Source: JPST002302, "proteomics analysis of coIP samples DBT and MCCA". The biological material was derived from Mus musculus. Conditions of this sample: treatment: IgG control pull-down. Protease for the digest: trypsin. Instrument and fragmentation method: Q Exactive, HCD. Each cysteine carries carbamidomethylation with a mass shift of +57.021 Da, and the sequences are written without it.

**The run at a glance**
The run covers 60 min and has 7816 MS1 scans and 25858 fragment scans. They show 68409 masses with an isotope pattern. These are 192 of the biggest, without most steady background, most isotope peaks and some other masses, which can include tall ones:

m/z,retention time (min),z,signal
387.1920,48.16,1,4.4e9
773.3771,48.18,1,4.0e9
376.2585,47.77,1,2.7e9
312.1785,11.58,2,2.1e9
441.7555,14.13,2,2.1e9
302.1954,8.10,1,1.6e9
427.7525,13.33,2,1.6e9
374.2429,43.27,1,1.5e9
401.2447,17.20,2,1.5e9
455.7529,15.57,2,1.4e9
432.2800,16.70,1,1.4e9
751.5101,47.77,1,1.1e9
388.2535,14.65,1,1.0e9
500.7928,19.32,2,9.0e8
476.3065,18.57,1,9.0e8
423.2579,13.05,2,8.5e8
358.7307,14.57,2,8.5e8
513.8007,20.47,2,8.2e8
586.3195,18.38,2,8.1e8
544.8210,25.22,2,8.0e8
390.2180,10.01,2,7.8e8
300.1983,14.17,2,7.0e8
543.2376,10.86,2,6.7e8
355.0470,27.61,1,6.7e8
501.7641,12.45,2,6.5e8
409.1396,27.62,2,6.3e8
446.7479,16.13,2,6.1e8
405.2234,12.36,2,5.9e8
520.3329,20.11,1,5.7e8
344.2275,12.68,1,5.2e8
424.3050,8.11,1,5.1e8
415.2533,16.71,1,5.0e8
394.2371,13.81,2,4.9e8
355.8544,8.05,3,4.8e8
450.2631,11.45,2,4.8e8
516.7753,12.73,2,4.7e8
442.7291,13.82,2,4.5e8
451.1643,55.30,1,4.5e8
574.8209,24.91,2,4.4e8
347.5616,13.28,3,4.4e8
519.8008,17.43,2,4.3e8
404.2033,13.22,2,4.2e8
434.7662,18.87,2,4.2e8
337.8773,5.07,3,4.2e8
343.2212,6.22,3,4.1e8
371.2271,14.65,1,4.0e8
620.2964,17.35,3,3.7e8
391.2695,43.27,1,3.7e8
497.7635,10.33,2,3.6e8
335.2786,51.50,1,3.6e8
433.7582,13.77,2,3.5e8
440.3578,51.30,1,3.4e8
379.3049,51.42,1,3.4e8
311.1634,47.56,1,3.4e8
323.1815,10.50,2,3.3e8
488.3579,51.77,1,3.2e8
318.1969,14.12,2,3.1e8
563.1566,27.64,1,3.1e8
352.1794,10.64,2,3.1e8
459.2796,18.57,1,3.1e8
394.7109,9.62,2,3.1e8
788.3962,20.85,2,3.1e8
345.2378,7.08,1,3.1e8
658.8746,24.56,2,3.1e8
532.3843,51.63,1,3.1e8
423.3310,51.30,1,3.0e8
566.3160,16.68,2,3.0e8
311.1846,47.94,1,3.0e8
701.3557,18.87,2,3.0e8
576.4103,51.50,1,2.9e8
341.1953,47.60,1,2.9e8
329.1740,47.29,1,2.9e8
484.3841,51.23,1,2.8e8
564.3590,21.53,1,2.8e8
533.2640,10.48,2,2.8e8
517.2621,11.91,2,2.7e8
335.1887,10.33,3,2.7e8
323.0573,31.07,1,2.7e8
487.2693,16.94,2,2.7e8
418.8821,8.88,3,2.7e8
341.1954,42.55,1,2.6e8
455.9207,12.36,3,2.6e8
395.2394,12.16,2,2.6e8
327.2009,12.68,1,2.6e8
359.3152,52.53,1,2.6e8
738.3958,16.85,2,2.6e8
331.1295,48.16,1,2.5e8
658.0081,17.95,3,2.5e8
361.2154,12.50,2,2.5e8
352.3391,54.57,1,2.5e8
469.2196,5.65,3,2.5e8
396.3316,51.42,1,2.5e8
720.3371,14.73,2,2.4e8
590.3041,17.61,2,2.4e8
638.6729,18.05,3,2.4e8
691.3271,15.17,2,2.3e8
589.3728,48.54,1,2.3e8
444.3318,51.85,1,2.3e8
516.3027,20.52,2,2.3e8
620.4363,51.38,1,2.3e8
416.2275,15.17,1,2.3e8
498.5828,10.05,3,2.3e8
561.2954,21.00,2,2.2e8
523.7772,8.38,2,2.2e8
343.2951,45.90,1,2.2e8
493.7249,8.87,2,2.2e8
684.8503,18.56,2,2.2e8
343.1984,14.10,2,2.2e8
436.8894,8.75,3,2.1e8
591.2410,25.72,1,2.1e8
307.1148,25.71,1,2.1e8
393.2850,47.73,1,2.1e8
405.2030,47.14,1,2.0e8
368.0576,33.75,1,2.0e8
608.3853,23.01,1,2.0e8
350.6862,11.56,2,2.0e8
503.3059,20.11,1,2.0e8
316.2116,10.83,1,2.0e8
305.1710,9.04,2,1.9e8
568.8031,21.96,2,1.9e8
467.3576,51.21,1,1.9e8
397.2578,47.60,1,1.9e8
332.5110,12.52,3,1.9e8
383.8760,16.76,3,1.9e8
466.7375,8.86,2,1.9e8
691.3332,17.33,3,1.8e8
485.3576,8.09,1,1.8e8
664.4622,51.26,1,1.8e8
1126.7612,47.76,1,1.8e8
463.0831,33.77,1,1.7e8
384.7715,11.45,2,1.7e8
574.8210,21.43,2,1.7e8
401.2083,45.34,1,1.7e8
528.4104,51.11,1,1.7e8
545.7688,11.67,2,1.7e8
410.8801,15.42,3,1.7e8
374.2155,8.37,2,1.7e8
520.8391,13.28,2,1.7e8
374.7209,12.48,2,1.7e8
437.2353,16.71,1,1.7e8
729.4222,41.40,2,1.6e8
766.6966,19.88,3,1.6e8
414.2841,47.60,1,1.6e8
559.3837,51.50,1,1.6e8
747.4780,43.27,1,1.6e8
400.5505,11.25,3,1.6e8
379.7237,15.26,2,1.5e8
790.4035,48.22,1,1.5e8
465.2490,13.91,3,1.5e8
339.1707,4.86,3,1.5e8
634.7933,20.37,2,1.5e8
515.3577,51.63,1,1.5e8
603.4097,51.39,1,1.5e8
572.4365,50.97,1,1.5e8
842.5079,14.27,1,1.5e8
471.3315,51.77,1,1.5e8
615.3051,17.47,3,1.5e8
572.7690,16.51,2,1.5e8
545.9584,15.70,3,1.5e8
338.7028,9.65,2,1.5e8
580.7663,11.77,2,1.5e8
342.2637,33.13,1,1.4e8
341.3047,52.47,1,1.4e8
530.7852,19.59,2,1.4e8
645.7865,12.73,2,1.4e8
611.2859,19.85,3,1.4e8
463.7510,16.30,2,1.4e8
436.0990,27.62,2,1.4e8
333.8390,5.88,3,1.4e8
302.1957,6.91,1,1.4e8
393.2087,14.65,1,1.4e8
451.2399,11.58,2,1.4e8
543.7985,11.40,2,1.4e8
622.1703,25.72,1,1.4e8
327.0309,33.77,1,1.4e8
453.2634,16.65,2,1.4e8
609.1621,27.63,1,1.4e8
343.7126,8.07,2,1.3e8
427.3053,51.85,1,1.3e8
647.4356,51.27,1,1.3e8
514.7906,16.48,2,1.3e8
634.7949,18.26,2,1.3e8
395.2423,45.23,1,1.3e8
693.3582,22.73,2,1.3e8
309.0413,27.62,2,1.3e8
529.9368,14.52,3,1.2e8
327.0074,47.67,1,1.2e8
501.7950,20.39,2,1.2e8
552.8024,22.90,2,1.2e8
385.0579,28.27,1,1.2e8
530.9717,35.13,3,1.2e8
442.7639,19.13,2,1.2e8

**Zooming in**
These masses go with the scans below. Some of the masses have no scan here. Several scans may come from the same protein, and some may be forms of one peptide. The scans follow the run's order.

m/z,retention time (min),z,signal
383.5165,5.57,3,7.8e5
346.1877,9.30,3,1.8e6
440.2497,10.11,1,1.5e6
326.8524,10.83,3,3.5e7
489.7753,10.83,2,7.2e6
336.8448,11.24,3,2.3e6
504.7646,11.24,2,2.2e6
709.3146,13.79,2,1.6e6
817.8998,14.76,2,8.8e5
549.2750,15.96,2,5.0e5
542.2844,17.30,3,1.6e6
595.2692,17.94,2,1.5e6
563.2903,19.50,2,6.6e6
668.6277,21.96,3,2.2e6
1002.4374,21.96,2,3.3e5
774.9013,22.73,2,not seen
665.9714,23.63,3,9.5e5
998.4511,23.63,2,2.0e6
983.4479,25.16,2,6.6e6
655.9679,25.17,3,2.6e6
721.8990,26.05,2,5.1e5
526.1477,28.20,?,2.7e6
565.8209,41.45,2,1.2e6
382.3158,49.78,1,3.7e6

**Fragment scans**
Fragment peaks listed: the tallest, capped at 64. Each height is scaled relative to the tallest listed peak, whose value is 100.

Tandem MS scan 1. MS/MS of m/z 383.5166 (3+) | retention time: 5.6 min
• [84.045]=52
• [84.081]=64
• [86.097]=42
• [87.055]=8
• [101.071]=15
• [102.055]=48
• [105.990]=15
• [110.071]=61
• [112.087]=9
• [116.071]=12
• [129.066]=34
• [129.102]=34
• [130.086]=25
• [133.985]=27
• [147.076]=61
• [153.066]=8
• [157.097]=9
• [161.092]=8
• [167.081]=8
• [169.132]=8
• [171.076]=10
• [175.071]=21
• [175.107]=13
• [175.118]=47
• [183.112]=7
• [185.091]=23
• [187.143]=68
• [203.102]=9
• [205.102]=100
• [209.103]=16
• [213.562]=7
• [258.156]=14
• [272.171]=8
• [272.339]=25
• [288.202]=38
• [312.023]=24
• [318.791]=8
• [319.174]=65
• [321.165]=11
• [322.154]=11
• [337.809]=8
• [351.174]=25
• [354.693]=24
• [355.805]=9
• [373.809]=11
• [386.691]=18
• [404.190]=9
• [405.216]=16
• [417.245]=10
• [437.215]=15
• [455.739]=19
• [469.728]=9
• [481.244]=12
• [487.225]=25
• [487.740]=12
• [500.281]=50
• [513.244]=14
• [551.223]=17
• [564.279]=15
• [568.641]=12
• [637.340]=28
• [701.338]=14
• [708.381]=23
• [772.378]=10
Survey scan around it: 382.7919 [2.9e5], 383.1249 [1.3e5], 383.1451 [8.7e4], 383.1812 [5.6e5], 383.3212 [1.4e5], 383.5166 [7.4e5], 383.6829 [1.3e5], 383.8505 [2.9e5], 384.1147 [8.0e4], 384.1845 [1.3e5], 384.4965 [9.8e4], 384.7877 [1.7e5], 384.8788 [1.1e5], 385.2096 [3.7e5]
Top candidate: SSTTAHM[Oxidation]ELR
Conf.: 75%
Alternative assignments: none in contention
Peak assignments:
imm(E-H2O) 84.045
imm(L/I) 86.097
imm(E) 102.055
imm(H) 110.071
imm(R-NH3) 112.087
a2 147.076
b2 175.071
y1 175.118
y2 288.202
y5-CH4SO^2 319.174
y5^2 351.174
y6-CH4SO^2 354.693
y6^2 386.691
y7-CH4SO^2 405.216
y3 417.245
y7^2 437.215
y8-CH4SO^2 455.739
y8^2 487.740
y4-CH4SO 500.281
y4 564.279
y5-CH4SO 637.340
y5 701.338
y6-CH4SO 708.381
y6 772.378

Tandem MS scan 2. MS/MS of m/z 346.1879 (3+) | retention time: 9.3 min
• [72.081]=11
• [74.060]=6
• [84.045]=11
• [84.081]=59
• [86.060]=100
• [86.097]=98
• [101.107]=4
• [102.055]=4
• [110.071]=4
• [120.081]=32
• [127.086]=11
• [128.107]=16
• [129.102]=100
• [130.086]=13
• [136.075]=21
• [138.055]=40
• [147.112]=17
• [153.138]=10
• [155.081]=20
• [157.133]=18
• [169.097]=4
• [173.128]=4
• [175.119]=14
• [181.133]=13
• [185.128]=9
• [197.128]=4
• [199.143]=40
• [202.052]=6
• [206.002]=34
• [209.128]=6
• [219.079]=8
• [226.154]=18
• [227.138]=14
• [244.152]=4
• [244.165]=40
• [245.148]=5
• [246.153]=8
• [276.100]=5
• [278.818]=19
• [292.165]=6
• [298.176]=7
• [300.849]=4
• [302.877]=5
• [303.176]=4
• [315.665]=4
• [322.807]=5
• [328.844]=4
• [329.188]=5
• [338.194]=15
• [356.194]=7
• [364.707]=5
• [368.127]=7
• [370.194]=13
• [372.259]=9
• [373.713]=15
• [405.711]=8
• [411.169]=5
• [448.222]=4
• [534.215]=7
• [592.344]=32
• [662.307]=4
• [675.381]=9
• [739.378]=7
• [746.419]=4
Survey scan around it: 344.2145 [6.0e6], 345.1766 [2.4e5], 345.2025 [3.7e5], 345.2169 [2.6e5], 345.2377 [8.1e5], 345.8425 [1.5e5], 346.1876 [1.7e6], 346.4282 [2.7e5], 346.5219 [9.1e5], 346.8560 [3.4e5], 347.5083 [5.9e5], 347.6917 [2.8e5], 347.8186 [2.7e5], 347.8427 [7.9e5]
Top candidate: [Acetyl]-ALAM[Oxidation]GYKPK
Conf.: 80%
Alternative assignments: none in contention
From: Trifunctional enzyme subunit beta, mitochondrial (Hadhb, Q99JY0), if the peptide is right
Peak assignments:
y1^2 74.060
imm(K-NH3) 84.081
a1 86.060
imm(L/I) 86.097
imm(K) 101.107
y1-H2O 129.102
y1-NH3 130.086
imm(Y) 136.075
y1 147.112
int(LA-CO) 157.133
int(LA) 185.128
a2 199.143
b2-H2O 209.128
int(AM[Oxidation]) 219.079
y2-H2O 226.154
b2 227.138
y2 244.165
int(AM[Oxidation]G) 276.100
int(YK) 292.165
b3 298.176
y6-CH4SO^2 338.194
int(M[Oxidation]GY) 368.127
y6^2 370.194
y3 372.259
y7-CH4SO^2 373.713
y7^2 405.711
y5 592.344
y6-CH4SO 675.381
y6 739.378
y7-CH4SO 746.419

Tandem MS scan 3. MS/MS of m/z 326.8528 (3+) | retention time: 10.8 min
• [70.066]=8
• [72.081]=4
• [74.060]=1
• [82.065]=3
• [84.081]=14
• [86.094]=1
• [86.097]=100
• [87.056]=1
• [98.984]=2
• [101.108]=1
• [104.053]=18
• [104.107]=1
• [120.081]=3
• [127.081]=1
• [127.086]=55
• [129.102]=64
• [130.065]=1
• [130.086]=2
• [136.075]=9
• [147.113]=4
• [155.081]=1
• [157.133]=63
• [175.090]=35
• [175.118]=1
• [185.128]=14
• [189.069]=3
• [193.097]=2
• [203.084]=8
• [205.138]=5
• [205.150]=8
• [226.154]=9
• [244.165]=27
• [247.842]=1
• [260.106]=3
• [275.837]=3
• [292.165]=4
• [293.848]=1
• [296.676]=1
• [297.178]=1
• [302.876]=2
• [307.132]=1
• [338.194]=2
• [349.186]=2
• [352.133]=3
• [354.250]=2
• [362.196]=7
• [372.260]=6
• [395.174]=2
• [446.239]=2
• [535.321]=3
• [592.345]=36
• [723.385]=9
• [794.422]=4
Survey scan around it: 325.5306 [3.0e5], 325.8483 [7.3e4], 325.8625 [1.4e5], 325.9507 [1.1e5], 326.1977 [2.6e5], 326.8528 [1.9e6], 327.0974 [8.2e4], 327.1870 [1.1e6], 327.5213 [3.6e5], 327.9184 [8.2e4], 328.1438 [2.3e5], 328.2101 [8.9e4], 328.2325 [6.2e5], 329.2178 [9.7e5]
Top candidate: ALAMGYKPK
Conf.: 99%
Alternative assignments: none in contention
From: Trifunctional enzyme subunit beta, mitochondrial (Hadhb, Q99JY0)
Peak assignments:
imm(P) 70.066
y1^2 74.060
imm(K-NH3) 84.081
imm(L/I) 86.097
imm(K) 101.108
imm(M) 104.053
y1-H2O 129.102
y1-NH3 130.086
imm(Y) 136.075
y1 147.113
a2 157.133
int(AM-CO) 175.090
b2 185.128
int(MG) 189.069
int(AM) 203.084
y2-H2O 226.154
y2 244.165
int(AMG) 260.106
int(YK) 292.165
y5^2 296.676
int(GYK) 349.186
int(MGY) 352.133
y3-H2O 354.250
y6^2 362.196
y3 372.260
int(GYKP) 446.239
y4 535.321
y5 592.345
y6 723.385
y7 794.422

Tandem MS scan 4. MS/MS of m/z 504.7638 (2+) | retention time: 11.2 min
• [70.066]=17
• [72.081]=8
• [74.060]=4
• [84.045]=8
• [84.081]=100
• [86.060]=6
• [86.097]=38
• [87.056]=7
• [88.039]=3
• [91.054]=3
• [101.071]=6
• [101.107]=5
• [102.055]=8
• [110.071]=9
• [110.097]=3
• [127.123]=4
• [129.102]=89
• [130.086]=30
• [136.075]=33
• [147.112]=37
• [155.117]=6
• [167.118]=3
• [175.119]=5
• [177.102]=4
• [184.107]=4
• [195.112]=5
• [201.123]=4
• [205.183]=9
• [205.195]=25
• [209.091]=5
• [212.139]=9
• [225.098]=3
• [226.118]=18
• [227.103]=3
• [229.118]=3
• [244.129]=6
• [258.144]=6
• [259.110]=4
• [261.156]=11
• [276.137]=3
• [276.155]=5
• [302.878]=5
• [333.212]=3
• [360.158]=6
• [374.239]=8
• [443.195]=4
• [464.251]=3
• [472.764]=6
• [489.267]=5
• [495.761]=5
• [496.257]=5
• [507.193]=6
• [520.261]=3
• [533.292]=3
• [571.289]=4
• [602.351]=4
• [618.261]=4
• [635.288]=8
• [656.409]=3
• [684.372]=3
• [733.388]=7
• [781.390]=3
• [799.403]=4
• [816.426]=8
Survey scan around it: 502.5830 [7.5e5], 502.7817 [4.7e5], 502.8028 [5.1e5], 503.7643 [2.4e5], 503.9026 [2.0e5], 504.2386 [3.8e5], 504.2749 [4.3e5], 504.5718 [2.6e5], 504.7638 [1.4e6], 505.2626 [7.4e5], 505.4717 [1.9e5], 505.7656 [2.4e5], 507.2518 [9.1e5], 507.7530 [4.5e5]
Top candidate: KM[Oxidation]MLDLNK
Conf.: 99%
Alternative assignments: none in contention
From: Trifunctional enzyme subunit beta, mitochondrial (Hadhb, Q99JY0)
Peak assignments:
imm(K-NH3) 84.081
imm(L/I) 86.097
imm(N) 87.056
imm(D) 88.039
a1 101.107
y1-H2O 129.102
y1-NH3 130.086
y1 147.112
b2-CH4SO 212.139
y2-NH3 244.129
b2-NH3 259.110
y2 261.156
b2 276.137
int(MLD) 360.158
y3 374.239
p-CH4SO^2 472.764
y4 489.267
p-H2O^2 495.761
int(M[Oxidation]MLD) 507.193
b4 520.261
b5-CH4SO 571.289
y5 602.351
b5-NH3 618.261
b5 635.288
b6-CH4SO 684.372
y6 733.388
y7-CH4SO 816.426

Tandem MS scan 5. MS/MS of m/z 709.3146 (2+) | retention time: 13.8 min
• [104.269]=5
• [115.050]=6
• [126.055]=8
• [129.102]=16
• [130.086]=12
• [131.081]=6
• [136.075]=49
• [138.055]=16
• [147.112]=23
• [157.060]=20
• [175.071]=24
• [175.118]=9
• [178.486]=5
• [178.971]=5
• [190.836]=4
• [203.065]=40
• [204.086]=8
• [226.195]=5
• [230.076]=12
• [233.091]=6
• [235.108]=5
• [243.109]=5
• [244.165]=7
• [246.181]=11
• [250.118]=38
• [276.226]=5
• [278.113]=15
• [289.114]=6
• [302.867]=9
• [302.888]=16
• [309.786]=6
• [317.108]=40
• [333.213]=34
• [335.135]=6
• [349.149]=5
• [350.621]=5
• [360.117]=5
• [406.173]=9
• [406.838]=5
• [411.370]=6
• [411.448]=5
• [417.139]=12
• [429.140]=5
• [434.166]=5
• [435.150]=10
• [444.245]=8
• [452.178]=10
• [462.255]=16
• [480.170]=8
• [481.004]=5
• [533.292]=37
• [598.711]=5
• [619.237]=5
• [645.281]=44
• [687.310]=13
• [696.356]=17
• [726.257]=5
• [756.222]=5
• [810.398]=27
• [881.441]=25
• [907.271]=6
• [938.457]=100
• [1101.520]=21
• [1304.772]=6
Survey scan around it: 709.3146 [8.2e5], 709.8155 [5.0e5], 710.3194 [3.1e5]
Top candidate: SDNYGANYAESVK
Conf.: 99%
Alternative assignments: none in contention
From: Immunoglobulin heavy variable 13-2 (Ighv13-2, A0A0A6YWN3)
Peak assignments:
y1-H2O 129.102
y1-NH3 130.086
imm(Y) 136.075
y1 147.112
a2 175.071
b2 203.065
int(DN) 230.076
int(YA) 235.108
int(GAN) 243.109
y2 246.181
int(NY-CO) 250.118
int(NY) 278.113
a3 289.114
b3 317.108
y3 333.213
int(NYG) 335.135
int(ANY) 349.149
int(NYGA) 406.173
y4-H2O 444.245
a4 452.178
y4 462.255
b4 480.170
y5 533.292
y6 696.356
y7 810.398
y8 881.441
y9 938.457
y10 1101.520

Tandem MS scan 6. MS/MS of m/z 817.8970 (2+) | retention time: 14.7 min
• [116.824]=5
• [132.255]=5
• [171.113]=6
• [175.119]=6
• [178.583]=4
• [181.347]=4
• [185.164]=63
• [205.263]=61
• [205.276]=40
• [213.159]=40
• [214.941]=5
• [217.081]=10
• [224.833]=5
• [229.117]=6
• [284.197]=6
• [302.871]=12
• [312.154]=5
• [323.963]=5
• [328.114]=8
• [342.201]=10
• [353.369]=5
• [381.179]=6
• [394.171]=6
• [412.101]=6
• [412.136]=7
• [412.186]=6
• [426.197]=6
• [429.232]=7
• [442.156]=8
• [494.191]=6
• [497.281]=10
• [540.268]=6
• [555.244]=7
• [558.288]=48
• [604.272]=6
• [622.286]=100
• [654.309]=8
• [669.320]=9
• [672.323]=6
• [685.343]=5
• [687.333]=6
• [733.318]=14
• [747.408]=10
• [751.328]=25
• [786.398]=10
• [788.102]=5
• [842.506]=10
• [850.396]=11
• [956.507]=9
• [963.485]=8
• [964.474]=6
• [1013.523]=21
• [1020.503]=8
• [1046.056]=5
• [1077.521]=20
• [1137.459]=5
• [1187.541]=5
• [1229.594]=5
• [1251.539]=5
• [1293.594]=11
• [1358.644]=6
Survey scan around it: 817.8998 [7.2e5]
Top candidate: LVESEGGLVQ[Deamidated]PGSSM[Oxidation]K
Conf.: 95%
Alternative assignments: none in contention
From: Immunoglobulin heavy variable 5-16 (Ighv5-16, A0A0B4J1P4)
Peak assignments:
int(GL) 171.113
a2 185.164
b2 213.159
int(ES) 217.081
int(VE) 229.117
b3 342.201
y3 381.179
b4 429.232
b5-H2O 540.268
y6-CH4SO 558.288
y6-H2O 604.272
y6 622.286
b7-H2O 654.309
b7 672.323
y7-CH4SO 687.333
y7-H2O 733.318
y7 751.328
y8-CH4SO 786.398
y8 850.396
y10-CH4SO 956.507
y9 963.485
b10 1013.523
y10 1020.503
y11 1077.521
y13-CH4SO 1229.594
y13 1293.594
y14-CH4SO 1358.644

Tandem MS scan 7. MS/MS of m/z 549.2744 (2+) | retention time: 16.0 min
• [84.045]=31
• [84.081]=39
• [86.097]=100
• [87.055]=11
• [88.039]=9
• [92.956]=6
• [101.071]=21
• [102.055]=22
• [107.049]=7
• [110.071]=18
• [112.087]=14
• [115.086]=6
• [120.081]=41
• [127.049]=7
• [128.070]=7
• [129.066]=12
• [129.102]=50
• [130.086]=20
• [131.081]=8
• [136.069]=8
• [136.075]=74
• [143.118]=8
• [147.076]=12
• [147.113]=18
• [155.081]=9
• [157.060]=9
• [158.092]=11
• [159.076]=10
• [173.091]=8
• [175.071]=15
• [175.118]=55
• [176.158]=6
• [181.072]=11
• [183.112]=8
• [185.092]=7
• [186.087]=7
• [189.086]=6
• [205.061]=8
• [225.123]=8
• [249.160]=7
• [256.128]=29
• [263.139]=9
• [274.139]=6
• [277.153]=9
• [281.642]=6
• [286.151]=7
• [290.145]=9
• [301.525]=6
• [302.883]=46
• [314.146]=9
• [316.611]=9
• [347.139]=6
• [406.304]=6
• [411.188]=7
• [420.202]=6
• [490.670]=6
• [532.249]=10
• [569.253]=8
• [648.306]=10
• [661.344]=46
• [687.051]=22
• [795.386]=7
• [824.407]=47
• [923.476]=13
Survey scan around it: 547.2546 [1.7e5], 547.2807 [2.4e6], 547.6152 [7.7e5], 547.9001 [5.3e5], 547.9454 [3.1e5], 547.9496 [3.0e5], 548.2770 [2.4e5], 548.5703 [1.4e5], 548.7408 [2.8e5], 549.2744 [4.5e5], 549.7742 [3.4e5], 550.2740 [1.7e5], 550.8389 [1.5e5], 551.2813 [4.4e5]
Top candidate: SSVYLQMNR
Conf.: 95%
Alternative assignments: none in contention
From: a variant or close relative of Immunoglobulin heavy variable 13-2 (Ighv13-2, A0A0A6YWN3)
Peak assignments:
imm(Q-NH3) 84.045
imm(L/I) 86.097
imm(N) 87.055
imm(Q) 101.071
imm(R-NH3) 112.087
imm(Y) 136.075
a2 147.076
b2-H2O 157.060
y1-NH3 158.092
b2 175.071
y1 175.118
b3-H2O 256.128
b3 274.139
y3 420.202
y5 661.344
y6 824.407
y7 923.476

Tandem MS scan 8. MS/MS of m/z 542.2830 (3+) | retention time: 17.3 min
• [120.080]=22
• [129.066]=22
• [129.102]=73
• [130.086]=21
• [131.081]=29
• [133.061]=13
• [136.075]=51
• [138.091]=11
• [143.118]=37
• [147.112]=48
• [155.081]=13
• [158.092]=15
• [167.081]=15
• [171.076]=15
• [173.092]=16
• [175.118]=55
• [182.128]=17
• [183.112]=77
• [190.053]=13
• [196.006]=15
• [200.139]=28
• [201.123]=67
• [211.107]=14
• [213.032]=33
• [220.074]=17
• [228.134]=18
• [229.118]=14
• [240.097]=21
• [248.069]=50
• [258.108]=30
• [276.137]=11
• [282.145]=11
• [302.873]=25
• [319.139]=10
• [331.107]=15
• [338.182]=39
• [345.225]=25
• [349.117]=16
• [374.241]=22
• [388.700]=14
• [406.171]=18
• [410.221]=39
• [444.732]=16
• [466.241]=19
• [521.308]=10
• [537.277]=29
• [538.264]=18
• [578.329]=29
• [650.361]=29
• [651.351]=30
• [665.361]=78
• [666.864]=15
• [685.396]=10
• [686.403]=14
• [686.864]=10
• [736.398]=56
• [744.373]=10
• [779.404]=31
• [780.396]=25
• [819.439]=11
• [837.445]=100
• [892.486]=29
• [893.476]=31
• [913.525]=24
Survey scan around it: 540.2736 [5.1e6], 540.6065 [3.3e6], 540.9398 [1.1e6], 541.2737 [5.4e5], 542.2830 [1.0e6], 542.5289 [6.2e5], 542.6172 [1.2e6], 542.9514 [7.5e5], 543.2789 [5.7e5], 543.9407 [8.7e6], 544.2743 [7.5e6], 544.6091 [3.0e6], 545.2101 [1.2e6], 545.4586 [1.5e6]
Top candidate: Q[Deamidated]VAGTM[Oxidation]KLELAQYR
Conf.: 75%
Alternative assignments: QVAGTM[Oxidation]KLELAQ[Deamidated]YR, 10%
The fragments leave the site open.
From: ATP synthase F(1) complex subunit alpha, mitochondrial (Atp5f1a, Q03265)
Peak assignments (best match):
imm(Y) 136.075
y1-NH3 158.092
y1 175.118
a2 201.123
b2-H2O 211.107
int(VAG) 228.134
b2 229.118
b3-H2O 282.145
y2 338.182
y3 466.241
y4 537.277
y5 650.361
y6 779.404
y7 892.486

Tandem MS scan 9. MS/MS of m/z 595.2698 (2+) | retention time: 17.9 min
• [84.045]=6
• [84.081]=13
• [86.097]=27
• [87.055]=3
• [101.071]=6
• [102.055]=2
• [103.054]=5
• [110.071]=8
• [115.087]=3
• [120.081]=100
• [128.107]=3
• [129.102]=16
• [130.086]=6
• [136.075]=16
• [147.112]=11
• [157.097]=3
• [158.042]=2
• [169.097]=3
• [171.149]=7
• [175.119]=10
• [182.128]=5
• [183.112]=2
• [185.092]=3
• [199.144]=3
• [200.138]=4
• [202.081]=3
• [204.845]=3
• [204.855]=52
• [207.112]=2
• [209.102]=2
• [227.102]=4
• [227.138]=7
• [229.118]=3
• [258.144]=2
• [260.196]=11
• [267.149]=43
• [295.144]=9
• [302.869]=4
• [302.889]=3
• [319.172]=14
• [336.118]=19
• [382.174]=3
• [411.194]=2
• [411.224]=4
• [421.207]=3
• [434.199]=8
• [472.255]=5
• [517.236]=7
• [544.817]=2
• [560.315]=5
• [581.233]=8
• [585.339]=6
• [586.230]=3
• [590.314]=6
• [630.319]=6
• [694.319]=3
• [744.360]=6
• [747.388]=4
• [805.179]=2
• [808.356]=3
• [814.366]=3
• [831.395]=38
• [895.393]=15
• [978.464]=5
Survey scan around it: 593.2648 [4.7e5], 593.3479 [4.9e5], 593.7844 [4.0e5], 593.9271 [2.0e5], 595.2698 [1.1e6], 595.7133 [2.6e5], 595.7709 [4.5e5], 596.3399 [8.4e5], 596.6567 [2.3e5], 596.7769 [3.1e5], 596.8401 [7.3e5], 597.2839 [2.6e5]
Top candidate: FFSNLM[Oxidation]DSGR
Conf.: 99%
Alternative assignments: none in contention
From: Phosphoglucomutase-like protein 5 (Pgm5, Q8BZF8)
Peak assignments:
imm(L/I) 86.097
imm(N) 87.055
imm(F) 120.081
y1 175.119
int(SN) 202.081
a2 267.149
b2 295.144
y3 319.172
b3 382.174
y4 434.199
y5-CH4SO 517.236
y5 581.233
y6-CH4SO 630.319
y6 694.319
y7-CH4SO 744.360
y7 808.356
y8-CH4SO 831.395
y8 895.393
y9-CH4SO 978.464

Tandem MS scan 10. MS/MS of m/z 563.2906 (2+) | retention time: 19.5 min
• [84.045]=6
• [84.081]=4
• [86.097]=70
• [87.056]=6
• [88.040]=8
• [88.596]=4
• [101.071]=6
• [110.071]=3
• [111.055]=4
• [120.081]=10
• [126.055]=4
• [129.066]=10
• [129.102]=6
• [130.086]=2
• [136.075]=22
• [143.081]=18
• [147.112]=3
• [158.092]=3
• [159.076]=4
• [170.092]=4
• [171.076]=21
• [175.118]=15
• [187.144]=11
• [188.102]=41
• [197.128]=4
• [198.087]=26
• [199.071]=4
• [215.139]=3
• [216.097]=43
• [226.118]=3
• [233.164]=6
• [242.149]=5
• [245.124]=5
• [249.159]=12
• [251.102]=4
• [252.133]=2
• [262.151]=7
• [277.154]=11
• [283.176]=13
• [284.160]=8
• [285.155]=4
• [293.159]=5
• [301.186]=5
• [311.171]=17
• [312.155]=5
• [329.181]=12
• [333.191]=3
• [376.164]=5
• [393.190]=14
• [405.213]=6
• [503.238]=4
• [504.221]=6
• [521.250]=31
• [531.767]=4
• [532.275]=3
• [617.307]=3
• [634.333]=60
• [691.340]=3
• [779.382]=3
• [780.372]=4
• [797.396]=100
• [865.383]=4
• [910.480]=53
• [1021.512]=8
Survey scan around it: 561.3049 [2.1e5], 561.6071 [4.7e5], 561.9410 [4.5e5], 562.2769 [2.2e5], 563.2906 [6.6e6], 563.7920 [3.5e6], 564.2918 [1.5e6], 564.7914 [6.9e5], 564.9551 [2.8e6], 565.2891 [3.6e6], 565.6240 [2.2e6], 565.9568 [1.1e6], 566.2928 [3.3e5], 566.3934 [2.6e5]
Top candidate: NTLYLQMSR
Conf.: 99%
Alternative assignments: none in contention
From: B9-scFv (Igh-V7183, A2NN81)
Peak assignments:
imm(Q-NH3) 84.045
imm(L/I) 86.097
a1 87.056
imm(Q) 101.071
imm(Y) 136.075
y1-NH3 158.092
y1 175.118
int(TL-CO) 187.144
a2 188.102
int(TL-H2O) 197.128
b2-H2O 198.087
b2-NH3 199.071
int(TL) 215.139
b2 216.097
int(LQ) 242.149
y2-NH3 245.124
int(LY-CO) 249.159
y2 262.151
int(LY) 277.154
a3 301.186
b3-H2O 311.171
b3-NH3 312.155
b3 329.181
y3-NH3 376.164
y3 393.190
int(YLQ) 405.213
y4-H2O 503.238
y4-NH3 504.221
y4 521.250
y5-NH3 617.307
y5 634.333
y6-H2O 779.382
y6-NH3 780.372
y6 797.396
y7 910.480

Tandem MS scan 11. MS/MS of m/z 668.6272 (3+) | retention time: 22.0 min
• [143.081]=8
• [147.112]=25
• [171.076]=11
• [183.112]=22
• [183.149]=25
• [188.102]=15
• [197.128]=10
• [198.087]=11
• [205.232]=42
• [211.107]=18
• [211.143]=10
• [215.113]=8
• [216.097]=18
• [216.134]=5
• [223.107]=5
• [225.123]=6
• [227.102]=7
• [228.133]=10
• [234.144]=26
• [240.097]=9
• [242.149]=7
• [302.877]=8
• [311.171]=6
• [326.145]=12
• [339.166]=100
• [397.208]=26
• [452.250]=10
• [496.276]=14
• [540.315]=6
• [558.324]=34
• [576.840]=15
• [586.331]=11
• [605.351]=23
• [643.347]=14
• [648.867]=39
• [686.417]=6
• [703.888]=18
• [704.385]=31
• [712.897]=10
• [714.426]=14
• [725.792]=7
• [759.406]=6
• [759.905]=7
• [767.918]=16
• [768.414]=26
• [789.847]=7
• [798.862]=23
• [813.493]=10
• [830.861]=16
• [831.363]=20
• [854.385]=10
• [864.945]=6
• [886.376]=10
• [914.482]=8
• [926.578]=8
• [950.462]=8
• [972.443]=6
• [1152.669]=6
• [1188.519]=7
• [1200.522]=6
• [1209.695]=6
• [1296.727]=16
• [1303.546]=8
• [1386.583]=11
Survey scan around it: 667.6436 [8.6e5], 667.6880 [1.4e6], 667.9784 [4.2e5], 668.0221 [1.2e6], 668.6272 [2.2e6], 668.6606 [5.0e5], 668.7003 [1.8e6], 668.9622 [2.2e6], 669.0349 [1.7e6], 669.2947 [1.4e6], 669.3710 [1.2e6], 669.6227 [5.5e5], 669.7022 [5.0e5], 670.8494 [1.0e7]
Top candidate: NTQPIM[Oxidation]DTDGSYFVYSK plus a sodium ion in place of a proton (+21.982 Da), site not determined
Conf.: 90%
Alternative assignments: none in contention
From: Anti-H5N1 hemagglutinin monoclonal anitbody H5M9 heavy chain (U5LP42)
Peak assignments:
y1 147.112
a2 188.102
b2-H2O 198.087
b2 216.097
y2-H2O 216.134
y2 234.144
b3-H2O 326.145
y3 397.208
y4 496.276
y5 643.347
y12^2 725.792
y14-CH4SO^2 798.862
y14^2 830.861
y14^2 M+1 831.363
y15-NH3^2 886.376
y8 950.462
y10 1188.519
y11 1303.546
y12-CH4SO 1386.583

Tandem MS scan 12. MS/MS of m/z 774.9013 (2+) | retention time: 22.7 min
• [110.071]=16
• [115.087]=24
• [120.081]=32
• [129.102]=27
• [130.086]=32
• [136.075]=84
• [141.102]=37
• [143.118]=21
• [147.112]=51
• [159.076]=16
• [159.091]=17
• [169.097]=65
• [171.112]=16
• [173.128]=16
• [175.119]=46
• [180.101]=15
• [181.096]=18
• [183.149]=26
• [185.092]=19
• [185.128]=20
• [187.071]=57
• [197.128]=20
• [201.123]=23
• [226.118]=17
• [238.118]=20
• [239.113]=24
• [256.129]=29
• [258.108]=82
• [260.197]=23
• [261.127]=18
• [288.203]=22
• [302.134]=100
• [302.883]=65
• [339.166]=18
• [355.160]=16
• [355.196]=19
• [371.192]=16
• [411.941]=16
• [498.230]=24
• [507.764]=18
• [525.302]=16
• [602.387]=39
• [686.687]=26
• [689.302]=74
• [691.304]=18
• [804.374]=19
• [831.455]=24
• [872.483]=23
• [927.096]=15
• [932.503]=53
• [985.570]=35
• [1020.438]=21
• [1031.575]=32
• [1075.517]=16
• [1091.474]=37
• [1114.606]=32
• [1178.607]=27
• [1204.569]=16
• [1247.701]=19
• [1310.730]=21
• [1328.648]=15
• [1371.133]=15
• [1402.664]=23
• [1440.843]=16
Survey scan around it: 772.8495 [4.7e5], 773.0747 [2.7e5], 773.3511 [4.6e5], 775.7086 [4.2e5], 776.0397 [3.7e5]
Top candidate: DAALM[Oxidation]VTNDGATILK
Conf.: 99%
Alternative assignments: none in contention
From: T-complex protein 1 subunit beta (Cct2, P80314)
Peak assignments:
y1-H2O 129.102
y1-NH3 130.086
y1 147.112
a2 159.076
b2 187.071
b3 258.108
y2 260.197
b4 371.192
y6 602.387
y8 831.455
y9 932.503
y10 1031.575
y11-CH4SO 1114.606
y11 1178.607

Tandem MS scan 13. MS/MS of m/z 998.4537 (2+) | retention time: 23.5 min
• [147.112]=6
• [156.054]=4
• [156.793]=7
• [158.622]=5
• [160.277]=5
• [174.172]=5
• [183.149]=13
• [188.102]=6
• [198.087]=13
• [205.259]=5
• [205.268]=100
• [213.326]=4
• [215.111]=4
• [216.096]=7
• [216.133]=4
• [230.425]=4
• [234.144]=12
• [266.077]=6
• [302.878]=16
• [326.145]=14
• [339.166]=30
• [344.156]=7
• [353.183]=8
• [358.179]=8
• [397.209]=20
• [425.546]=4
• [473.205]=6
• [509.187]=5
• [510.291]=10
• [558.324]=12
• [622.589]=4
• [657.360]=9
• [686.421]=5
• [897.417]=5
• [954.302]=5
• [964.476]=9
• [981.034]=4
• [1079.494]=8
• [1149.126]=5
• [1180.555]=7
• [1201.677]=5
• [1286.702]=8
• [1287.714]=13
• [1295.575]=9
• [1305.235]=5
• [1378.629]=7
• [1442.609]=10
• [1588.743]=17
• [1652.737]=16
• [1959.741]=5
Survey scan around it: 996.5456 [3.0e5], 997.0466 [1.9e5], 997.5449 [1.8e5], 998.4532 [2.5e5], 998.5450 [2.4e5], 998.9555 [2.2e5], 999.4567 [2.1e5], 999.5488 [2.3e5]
Top candidate: NTQPIM[Oxidation]DTDGSYFIYSK
Conf.: 99%
Alternative assignments: none in contention
From: a variant or close relative of Anti-H5N1 hemagglutinin monoclonal anitbody H5M9 heavy chain (U5LP42)
Peak assignments:
y1 147.112
a2 188.102
b2-H2O 198.087
b2 216.096
y2-H2O 216.133
y2 234.144
b3-H2O 326.145
b3 344.156
int(PIM[Oxidation]) 358.179
y3 397.209
int(PIM[Oxidation]D) 473.205
y4 510.291
y5 657.360
y8 964.476
y9 1079.494
y10 1180.555
y11 1295.575
y12 1442.609
y14-CH4SO 1588.743
y14 1652.737

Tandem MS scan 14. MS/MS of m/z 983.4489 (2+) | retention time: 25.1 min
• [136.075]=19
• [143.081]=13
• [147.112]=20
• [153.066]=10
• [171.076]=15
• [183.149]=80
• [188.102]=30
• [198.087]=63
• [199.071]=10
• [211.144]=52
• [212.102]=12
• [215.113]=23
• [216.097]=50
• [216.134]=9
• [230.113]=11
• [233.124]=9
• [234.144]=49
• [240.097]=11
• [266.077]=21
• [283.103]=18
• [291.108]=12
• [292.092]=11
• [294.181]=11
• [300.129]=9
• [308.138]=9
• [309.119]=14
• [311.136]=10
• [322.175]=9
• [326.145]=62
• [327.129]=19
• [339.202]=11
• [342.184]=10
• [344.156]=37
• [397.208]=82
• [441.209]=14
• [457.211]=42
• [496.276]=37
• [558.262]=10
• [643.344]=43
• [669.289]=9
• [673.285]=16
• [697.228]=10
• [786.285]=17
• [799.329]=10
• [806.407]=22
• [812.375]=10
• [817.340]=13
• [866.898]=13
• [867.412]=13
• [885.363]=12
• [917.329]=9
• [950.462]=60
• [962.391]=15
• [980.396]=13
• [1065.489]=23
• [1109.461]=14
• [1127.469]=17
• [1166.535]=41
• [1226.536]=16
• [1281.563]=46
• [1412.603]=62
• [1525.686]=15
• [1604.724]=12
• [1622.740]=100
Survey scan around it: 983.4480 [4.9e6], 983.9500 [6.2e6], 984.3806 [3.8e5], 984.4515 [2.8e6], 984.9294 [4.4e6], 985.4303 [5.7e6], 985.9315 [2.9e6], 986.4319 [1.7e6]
Against scan 11, the neutral mass is about 37.98 Da lighter. Recurring here: scan 11's b2, y1, y2, y3, y4, y5 and y8.
Top candidate: NTQPIMDTDGSYFVYSK
Conf.: 99%
Alternative assignments: none in contention
From: Anti-H5N1 hemagglutinin monoclonal anitbody H5M9 heavy chain (U5LP42)
Peak assignments:
imm(Y) 136.075
y1 147.112
int(PI-CO) 183.149
a2 188.102
b2-H2O 198.087
b2-NH3 199.071
int(PI) 211.144
int(TQ-H2O) 212.102
b2 216.097
y2-H2O 216.134
int(TQ) 230.113
y2 234.144
int(YF) 311.136
b3-H2O 326.145
b3-NH3 327.129
int(QPI) 339.202
int(PIM) 342.184
b3 344.156
y3 397.208
b4 441.209
int(PIMD) 457.211
y4 496.276
int(PIMDT) 558.262
y5 643.344
int(PIMDTD) 673.285
y6 806.407
y15-H2O^2 866.898
y8 950.462
y9 1065.489
y10 1166.535
y11 1281.563
y12 1412.603
y13 1525.686
y14-H2O 1604.724
y14 1622.740

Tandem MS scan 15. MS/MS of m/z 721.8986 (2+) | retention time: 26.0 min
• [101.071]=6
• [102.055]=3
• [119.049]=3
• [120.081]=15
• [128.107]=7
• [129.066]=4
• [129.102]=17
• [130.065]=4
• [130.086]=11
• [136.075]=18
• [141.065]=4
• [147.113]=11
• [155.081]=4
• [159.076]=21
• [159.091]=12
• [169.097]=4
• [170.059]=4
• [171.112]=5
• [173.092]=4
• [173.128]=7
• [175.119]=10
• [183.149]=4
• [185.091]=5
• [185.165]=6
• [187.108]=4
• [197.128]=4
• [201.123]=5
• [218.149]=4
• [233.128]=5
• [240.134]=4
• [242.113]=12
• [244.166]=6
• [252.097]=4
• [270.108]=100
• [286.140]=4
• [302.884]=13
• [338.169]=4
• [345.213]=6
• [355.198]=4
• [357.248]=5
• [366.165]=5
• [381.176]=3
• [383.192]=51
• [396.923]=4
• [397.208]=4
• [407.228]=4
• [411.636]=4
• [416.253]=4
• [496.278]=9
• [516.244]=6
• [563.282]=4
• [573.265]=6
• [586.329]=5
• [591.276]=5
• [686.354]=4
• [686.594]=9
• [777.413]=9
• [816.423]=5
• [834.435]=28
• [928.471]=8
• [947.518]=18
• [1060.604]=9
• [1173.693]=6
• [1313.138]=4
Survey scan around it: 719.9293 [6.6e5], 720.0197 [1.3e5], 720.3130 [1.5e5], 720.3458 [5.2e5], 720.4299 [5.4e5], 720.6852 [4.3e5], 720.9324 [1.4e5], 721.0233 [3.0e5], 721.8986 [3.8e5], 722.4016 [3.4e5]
Top candidate: [Delta:H(2)C(2)]-DQLLLGPTYATPK
Conf.: 85%
Alternative assignments: none in contention
From: Trifunctional enzyme subunit beta, mitochondrial (Hadhb, Q99JY0)
Peak assignments:
imm(Q) 101.071
y1-H2O 129.102
y1-NH3 130.086
imm(Y) 136.075
y1 147.113
int(GP) 155.081
int(LG) 171.112
int(AT) 173.092
a2 242.113
y2 244.166
b2-H2O 252.097
b2 270.108
y3 345.213
a3 355.198
b3-NH3 366.165
b3 383.192
y4 416.253
b4 496.278
y7 777.413
y8-H2O 816.423
y8 834.435
y9 947.518
y10 1060.604
y11 1173.693

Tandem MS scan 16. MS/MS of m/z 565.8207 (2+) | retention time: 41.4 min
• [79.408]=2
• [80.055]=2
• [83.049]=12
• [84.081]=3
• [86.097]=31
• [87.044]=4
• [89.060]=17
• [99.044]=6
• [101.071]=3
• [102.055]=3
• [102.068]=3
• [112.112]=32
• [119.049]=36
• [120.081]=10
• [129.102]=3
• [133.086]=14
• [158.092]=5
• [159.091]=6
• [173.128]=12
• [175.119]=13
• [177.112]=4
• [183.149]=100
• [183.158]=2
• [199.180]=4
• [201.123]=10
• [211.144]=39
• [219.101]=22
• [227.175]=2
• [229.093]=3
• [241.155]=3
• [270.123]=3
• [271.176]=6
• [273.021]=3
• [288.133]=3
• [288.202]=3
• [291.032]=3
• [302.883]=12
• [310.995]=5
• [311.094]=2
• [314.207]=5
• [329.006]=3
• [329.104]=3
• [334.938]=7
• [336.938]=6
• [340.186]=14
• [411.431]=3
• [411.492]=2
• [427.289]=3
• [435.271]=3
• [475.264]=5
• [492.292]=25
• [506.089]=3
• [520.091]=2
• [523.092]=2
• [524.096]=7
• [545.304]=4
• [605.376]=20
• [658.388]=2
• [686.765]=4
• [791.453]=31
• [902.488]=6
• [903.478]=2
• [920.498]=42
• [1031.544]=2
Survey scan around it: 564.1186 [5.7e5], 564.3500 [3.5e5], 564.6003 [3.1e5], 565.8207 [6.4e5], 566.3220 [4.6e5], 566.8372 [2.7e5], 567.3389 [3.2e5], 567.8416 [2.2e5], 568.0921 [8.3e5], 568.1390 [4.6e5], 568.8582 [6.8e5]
Top candidate: [Delta:H(2)C(2)]-ALEWLGFIR
Conf.: 80%
Alternative assignments: none in contention
From: a variant or close relative of Anti-H5N1 hemagglutinin monoclonal anitbody H5M9 heavy chain (U5LP42), if the peptide is right
Peak assignments:
imm(L/I) 86.097
imm(E) 102.055
imm(F) 120.081
y1-NH3 158.092
imm(W) 159.091
y1 175.119
a2 183.149
b2 211.144
y2-NH3 271.176
y2 288.202
b3 340.186
y3 435.271
y4-NH3 475.264
y4 492.292
y5 605.376
y6 791.453
y7-H2O 902.488
y7-NH3 903.478
y7 920.498

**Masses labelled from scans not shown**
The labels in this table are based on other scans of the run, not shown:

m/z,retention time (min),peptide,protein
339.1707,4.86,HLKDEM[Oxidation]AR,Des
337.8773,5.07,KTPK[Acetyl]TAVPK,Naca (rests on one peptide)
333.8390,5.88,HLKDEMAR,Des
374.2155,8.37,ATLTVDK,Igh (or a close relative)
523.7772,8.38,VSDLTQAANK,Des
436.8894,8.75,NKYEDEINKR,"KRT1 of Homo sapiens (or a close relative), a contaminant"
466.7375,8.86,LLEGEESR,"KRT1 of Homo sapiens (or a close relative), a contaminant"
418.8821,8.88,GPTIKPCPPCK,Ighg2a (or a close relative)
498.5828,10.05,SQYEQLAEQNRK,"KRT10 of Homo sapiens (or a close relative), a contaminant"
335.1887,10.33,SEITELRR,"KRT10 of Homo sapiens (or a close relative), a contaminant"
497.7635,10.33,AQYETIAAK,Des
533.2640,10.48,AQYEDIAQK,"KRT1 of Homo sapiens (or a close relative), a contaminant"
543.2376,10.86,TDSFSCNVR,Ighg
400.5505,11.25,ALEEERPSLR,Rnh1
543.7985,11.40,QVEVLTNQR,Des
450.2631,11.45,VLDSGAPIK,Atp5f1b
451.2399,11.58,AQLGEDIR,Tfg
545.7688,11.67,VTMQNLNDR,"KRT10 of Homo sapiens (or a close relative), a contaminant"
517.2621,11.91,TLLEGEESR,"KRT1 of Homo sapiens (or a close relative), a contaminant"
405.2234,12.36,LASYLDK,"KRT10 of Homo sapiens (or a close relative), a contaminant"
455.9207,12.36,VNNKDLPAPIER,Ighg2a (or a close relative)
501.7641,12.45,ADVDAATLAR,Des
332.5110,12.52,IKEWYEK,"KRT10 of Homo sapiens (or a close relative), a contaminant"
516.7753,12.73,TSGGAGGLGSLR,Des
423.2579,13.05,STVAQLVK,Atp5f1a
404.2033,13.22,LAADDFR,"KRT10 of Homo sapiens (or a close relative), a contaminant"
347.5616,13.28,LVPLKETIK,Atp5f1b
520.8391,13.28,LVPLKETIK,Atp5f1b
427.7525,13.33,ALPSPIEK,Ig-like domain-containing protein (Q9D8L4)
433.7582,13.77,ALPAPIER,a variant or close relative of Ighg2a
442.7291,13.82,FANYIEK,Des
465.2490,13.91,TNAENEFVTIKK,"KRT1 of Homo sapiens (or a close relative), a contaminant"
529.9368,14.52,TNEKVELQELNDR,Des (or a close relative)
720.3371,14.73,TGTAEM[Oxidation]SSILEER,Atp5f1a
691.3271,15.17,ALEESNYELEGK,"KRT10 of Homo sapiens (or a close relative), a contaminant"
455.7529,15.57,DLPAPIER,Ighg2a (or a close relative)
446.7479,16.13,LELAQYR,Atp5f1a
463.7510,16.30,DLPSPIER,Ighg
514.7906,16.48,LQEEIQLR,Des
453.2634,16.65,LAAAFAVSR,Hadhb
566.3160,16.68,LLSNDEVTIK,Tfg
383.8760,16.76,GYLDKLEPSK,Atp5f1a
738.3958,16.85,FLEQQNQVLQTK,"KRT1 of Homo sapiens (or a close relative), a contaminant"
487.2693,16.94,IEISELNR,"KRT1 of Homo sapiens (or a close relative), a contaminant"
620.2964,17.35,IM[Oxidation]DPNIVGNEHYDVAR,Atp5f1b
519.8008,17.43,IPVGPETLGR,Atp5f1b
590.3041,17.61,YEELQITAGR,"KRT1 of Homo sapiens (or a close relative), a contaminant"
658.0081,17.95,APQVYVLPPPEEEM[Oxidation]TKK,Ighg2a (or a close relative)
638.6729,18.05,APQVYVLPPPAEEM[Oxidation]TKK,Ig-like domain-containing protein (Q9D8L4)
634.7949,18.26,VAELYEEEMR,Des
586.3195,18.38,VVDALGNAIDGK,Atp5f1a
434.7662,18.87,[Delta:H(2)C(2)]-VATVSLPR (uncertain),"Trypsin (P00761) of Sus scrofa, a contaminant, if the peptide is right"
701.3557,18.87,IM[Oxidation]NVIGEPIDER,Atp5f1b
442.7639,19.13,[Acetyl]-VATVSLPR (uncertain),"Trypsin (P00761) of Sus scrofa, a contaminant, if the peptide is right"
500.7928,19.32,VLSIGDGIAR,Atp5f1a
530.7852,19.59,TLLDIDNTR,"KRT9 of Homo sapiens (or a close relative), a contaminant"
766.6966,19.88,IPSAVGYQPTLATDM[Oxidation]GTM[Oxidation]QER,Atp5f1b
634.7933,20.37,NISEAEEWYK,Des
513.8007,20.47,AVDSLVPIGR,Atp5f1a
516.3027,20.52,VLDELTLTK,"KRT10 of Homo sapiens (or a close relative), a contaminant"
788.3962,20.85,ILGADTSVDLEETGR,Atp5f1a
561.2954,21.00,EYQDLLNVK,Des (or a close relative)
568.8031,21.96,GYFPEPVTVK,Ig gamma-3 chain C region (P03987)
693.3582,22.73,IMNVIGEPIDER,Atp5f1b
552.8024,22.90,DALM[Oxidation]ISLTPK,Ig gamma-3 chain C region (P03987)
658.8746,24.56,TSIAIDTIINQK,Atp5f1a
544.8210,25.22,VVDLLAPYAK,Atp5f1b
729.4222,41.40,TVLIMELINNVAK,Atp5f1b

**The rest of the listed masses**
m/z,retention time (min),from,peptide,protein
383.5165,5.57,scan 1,SSTTAHM[Oxidation]ELR (uncertain),-
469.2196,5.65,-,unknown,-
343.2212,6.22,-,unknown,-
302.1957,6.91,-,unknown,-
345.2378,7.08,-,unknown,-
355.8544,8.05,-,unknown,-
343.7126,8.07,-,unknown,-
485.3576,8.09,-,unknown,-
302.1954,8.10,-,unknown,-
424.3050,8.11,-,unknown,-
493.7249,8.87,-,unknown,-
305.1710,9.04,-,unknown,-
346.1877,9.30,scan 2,[Acetyl]-ALAM[Oxidation]GYKPK (uncertain),"Hadhb, if the peptide is right"
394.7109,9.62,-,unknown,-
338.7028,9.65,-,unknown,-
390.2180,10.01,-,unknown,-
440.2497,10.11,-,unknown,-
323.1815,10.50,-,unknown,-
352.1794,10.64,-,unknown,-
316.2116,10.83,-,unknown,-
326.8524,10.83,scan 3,ALAMGYKPK,Hadhb
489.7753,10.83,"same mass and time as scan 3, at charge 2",ALAMGYKPK,Hadhb
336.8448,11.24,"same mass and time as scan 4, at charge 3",KM[Oxidation]MLDLNK,Hadhb
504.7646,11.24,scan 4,KM[Oxidation]MLDLNK,Hadhb
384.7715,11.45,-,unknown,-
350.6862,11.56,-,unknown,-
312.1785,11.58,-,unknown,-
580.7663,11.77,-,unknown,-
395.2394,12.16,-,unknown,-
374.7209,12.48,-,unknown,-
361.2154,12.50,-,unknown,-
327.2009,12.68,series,"likely a PEG-type polymer or detergent, one of a series with steps of C2H4O",-
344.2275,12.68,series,"likely a PEG-type polymer or detergent, one of a series with steps of C2H4O",-
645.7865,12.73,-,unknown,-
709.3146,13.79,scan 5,SDNYGANYAESVK,Ighv13-2
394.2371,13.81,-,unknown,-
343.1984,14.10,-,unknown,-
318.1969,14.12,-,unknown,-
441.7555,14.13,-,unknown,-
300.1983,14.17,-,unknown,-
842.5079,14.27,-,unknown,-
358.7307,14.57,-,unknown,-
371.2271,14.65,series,"likely a PEG-type polymer or detergent, one of a series with steps of C2H4O",-
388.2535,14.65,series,"likely a PEG-type polymer or detergent, one of a series with steps of C2H4O",-
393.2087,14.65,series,"likely a PEG-type polymer or detergent, one of a series with steps of C2H4O",-
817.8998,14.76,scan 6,LVESEGGLVQ[Deamidated]PGSSM[Oxidation]K,Ighv5-16
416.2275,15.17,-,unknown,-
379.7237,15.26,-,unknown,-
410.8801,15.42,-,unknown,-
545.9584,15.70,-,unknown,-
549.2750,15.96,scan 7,SSVYLQMNR,a variant or close relative of Ighv13-2
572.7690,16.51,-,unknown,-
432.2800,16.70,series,"likely a PEG-type polymer or detergent, one of a series with steps of C2H4O",-
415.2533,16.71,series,"likely a PEG-type polymer or detergent, one of a series with steps of C2H4O",-
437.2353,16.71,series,"likely a PEG-type polymer or detergent, one of a series with steps of C2H4O",-
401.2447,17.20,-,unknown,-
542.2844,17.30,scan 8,Q[Deamidated]VAGTM[Oxidation]KLELAQYR (site uncertain),Atp5f1a
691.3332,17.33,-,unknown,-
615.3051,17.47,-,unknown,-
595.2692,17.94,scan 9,FFSNLM[Oxidation]DSGR,Pgm5
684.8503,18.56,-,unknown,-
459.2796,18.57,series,"likely a PEG-type polymer or detergent, one of a series with steps of C2H4O",-
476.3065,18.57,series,"likely a PEG-type polymer or detergent, one of a series with steps of C2H4O",-
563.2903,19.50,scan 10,NTLYLQMSR,B9-scFv (A2NN81)
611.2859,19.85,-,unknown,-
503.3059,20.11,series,"likely a PEG-type polymer or detergent, one of a series with steps of C2H4O",-
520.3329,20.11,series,"likely a PEG-type polymer or detergent, one of a series with steps of C2H4O",-
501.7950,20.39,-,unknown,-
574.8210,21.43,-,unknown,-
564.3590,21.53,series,"likely a PEG-type polymer or detergent, one of a series with steps of C2H4O",-
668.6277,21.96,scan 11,"NTQPIM[Oxidation]DTDGSYFVYSK, carrying a sodium ion in place of a proton (+21.982 Da) at an undetermined site",Anti-H5N1 hemagglutinin monoclonal anitbody H5M9 heavy chain (U5LP42)
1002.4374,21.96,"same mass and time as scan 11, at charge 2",NTQPIM[Oxidation]DTDGSYFVYSK with a sodium ion in place of a proton (+21.982 Da); the site is not settled,Anti-H5N1 hemagglutinin monoclonal anitbody H5M9 heavy chain (U5LP42)
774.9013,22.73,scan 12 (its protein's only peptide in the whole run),DAALM[Oxidation]VTNDGATILK,Cct2 (rests on one peptide)
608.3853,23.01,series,"likely a PEG-type polymer or detergent, one of a series with steps of C2H4O",-
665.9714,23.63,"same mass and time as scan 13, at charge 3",NTQPIM[Oxidation]DTDGSYFIYSK,a variant or close relative of Anti-H5N1 hemagglutinin monoclonal anitbody H5M9 heavy chain (U5LP42)
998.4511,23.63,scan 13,NTQPIM[Oxidation]DTDGSYFIYSK,a variant or close relative of Anti-H5N1 hemagglutinin monoclonal anitbody H5M9 heavy chain (U5LP42)
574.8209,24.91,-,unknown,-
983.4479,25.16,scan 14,NTQPIMDTDGSYFVYSK,Anti-H5N1 hemagglutinin monoclonal anitbody H5M9 heavy chain (U5LP42)
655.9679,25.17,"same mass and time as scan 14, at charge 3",NTQPIMDTDGSYFVYSK,Anti-H5N1 hemagglutinin monoclonal anitbody H5M9 heavy chain (U5LP42)
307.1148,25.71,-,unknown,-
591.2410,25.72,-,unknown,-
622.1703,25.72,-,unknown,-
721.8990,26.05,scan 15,[Delta:H(2)C(2)]-DQLLLGPTYATPK,Hadhb
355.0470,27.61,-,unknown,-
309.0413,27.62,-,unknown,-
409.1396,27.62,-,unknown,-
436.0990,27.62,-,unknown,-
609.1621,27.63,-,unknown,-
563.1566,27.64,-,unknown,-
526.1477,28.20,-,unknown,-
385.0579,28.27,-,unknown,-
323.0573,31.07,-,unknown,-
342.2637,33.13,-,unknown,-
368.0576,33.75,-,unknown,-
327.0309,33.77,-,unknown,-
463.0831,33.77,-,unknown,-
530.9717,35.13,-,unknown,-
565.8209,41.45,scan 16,[Delta:H(2)C(2)]-ALEWLGFIR (uncertain),"a variant or close relative of Anti-H5N1 hemagglutinin monoclonal anitbody H5M9 heavy chain (U5LP42), if the peptide is right"
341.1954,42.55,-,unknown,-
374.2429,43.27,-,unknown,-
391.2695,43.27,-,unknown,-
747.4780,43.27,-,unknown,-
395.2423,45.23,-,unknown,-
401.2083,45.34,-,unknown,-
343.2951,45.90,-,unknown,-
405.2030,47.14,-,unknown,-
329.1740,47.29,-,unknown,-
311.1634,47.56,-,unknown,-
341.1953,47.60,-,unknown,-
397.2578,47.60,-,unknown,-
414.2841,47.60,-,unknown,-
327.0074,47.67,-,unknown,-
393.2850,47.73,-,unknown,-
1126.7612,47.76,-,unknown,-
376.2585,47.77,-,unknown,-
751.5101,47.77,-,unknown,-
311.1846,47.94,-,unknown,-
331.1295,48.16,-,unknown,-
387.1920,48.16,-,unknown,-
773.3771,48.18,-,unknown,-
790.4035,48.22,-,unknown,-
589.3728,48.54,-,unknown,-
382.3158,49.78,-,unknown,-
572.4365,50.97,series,"likely a PEG-type polymer or detergent, one of a series with steps of C2H4O",-
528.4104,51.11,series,"likely a PEG-type polymer or detergent, one of a series with steps of C2H4O",-
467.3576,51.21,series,"likely a PEG-type polymer or detergent, one of a series with steps of C2H4O",-
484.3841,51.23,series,"likely a PEG-type polymer or detergent, one of a series with steps of C2H4O",-
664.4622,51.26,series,"likely a PEG-type polymer or detergent, one of a series with steps of C2H4O",-
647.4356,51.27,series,"likely a PEG-type polymer or detergent, one of a series with steps of C2H4O",-
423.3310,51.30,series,"likely a PEG-type polymer or detergent, one of a series with steps of C2H4O",-
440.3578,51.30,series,"likely a PEG-type polymer or detergent, one of a series with steps of C2H4O",-
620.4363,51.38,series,"likely a PEG-type polymer or detergent, one of a series with steps of C2H4O",-
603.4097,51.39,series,"likely a PEG-type polymer or detergent, one of a series with steps of C2H4O",-
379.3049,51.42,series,"likely a PEG-type polymer or detergent, one of a series with steps of C2H4O",-
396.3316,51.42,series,"likely a PEG-type polymer or detergent, one of a series with steps of C2H4O",-
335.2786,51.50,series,"likely a PEG-type polymer or detergent, one of a series with steps of C2H4O",-
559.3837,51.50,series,"likely a PEG-type polymer or detergent, one of a series with steps of C2H4O",-
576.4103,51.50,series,"likely a PEG-type polymer or detergent, one of a series with steps of C2H4O",-
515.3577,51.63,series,"likely a PEG-type polymer or detergent, one of a series with steps of C2H4O",-
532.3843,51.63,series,"likely a PEG-type polymer or detergent, one of a series with steps of C2H4O",-
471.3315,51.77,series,"likely a PEG-type polymer or detergent, one of a series with steps of C2H4O",-
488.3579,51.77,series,"likely a PEG-type polymer or detergent, one of a series with steps of C2H4O",-
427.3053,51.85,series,"likely a PEG-type polymer or detergent, one of a series with steps of C2H4O",-
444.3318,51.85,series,"likely a PEG-type polymer or detergent, one of a series with steps of C2H4O",-
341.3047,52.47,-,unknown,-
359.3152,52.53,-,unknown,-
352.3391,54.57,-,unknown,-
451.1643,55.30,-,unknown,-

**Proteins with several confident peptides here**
- Scans 3, 4 and 15: 3 peptides of Trifunctional enzyme subunit beta, mitochondrial (Hadhb, Q99JY0). These scans cover residues 182-189, 327-335 and 350-362 of its 475 residues. Scan 2 may belong here too.
- Scans 5 and 7: 2 peptides of Immunoglobulin heavy variable 13-2 (Ighv13-2, A0A0A6YWN3) or of its close relatives.
- Scans 11, 13 and 14: 2 peptides of Anti-H5N1 hemagglutinin monoclonal anitbody H5M9 heavy chain (U5LP42) or of its close relatives. Scan 16 may belong here too.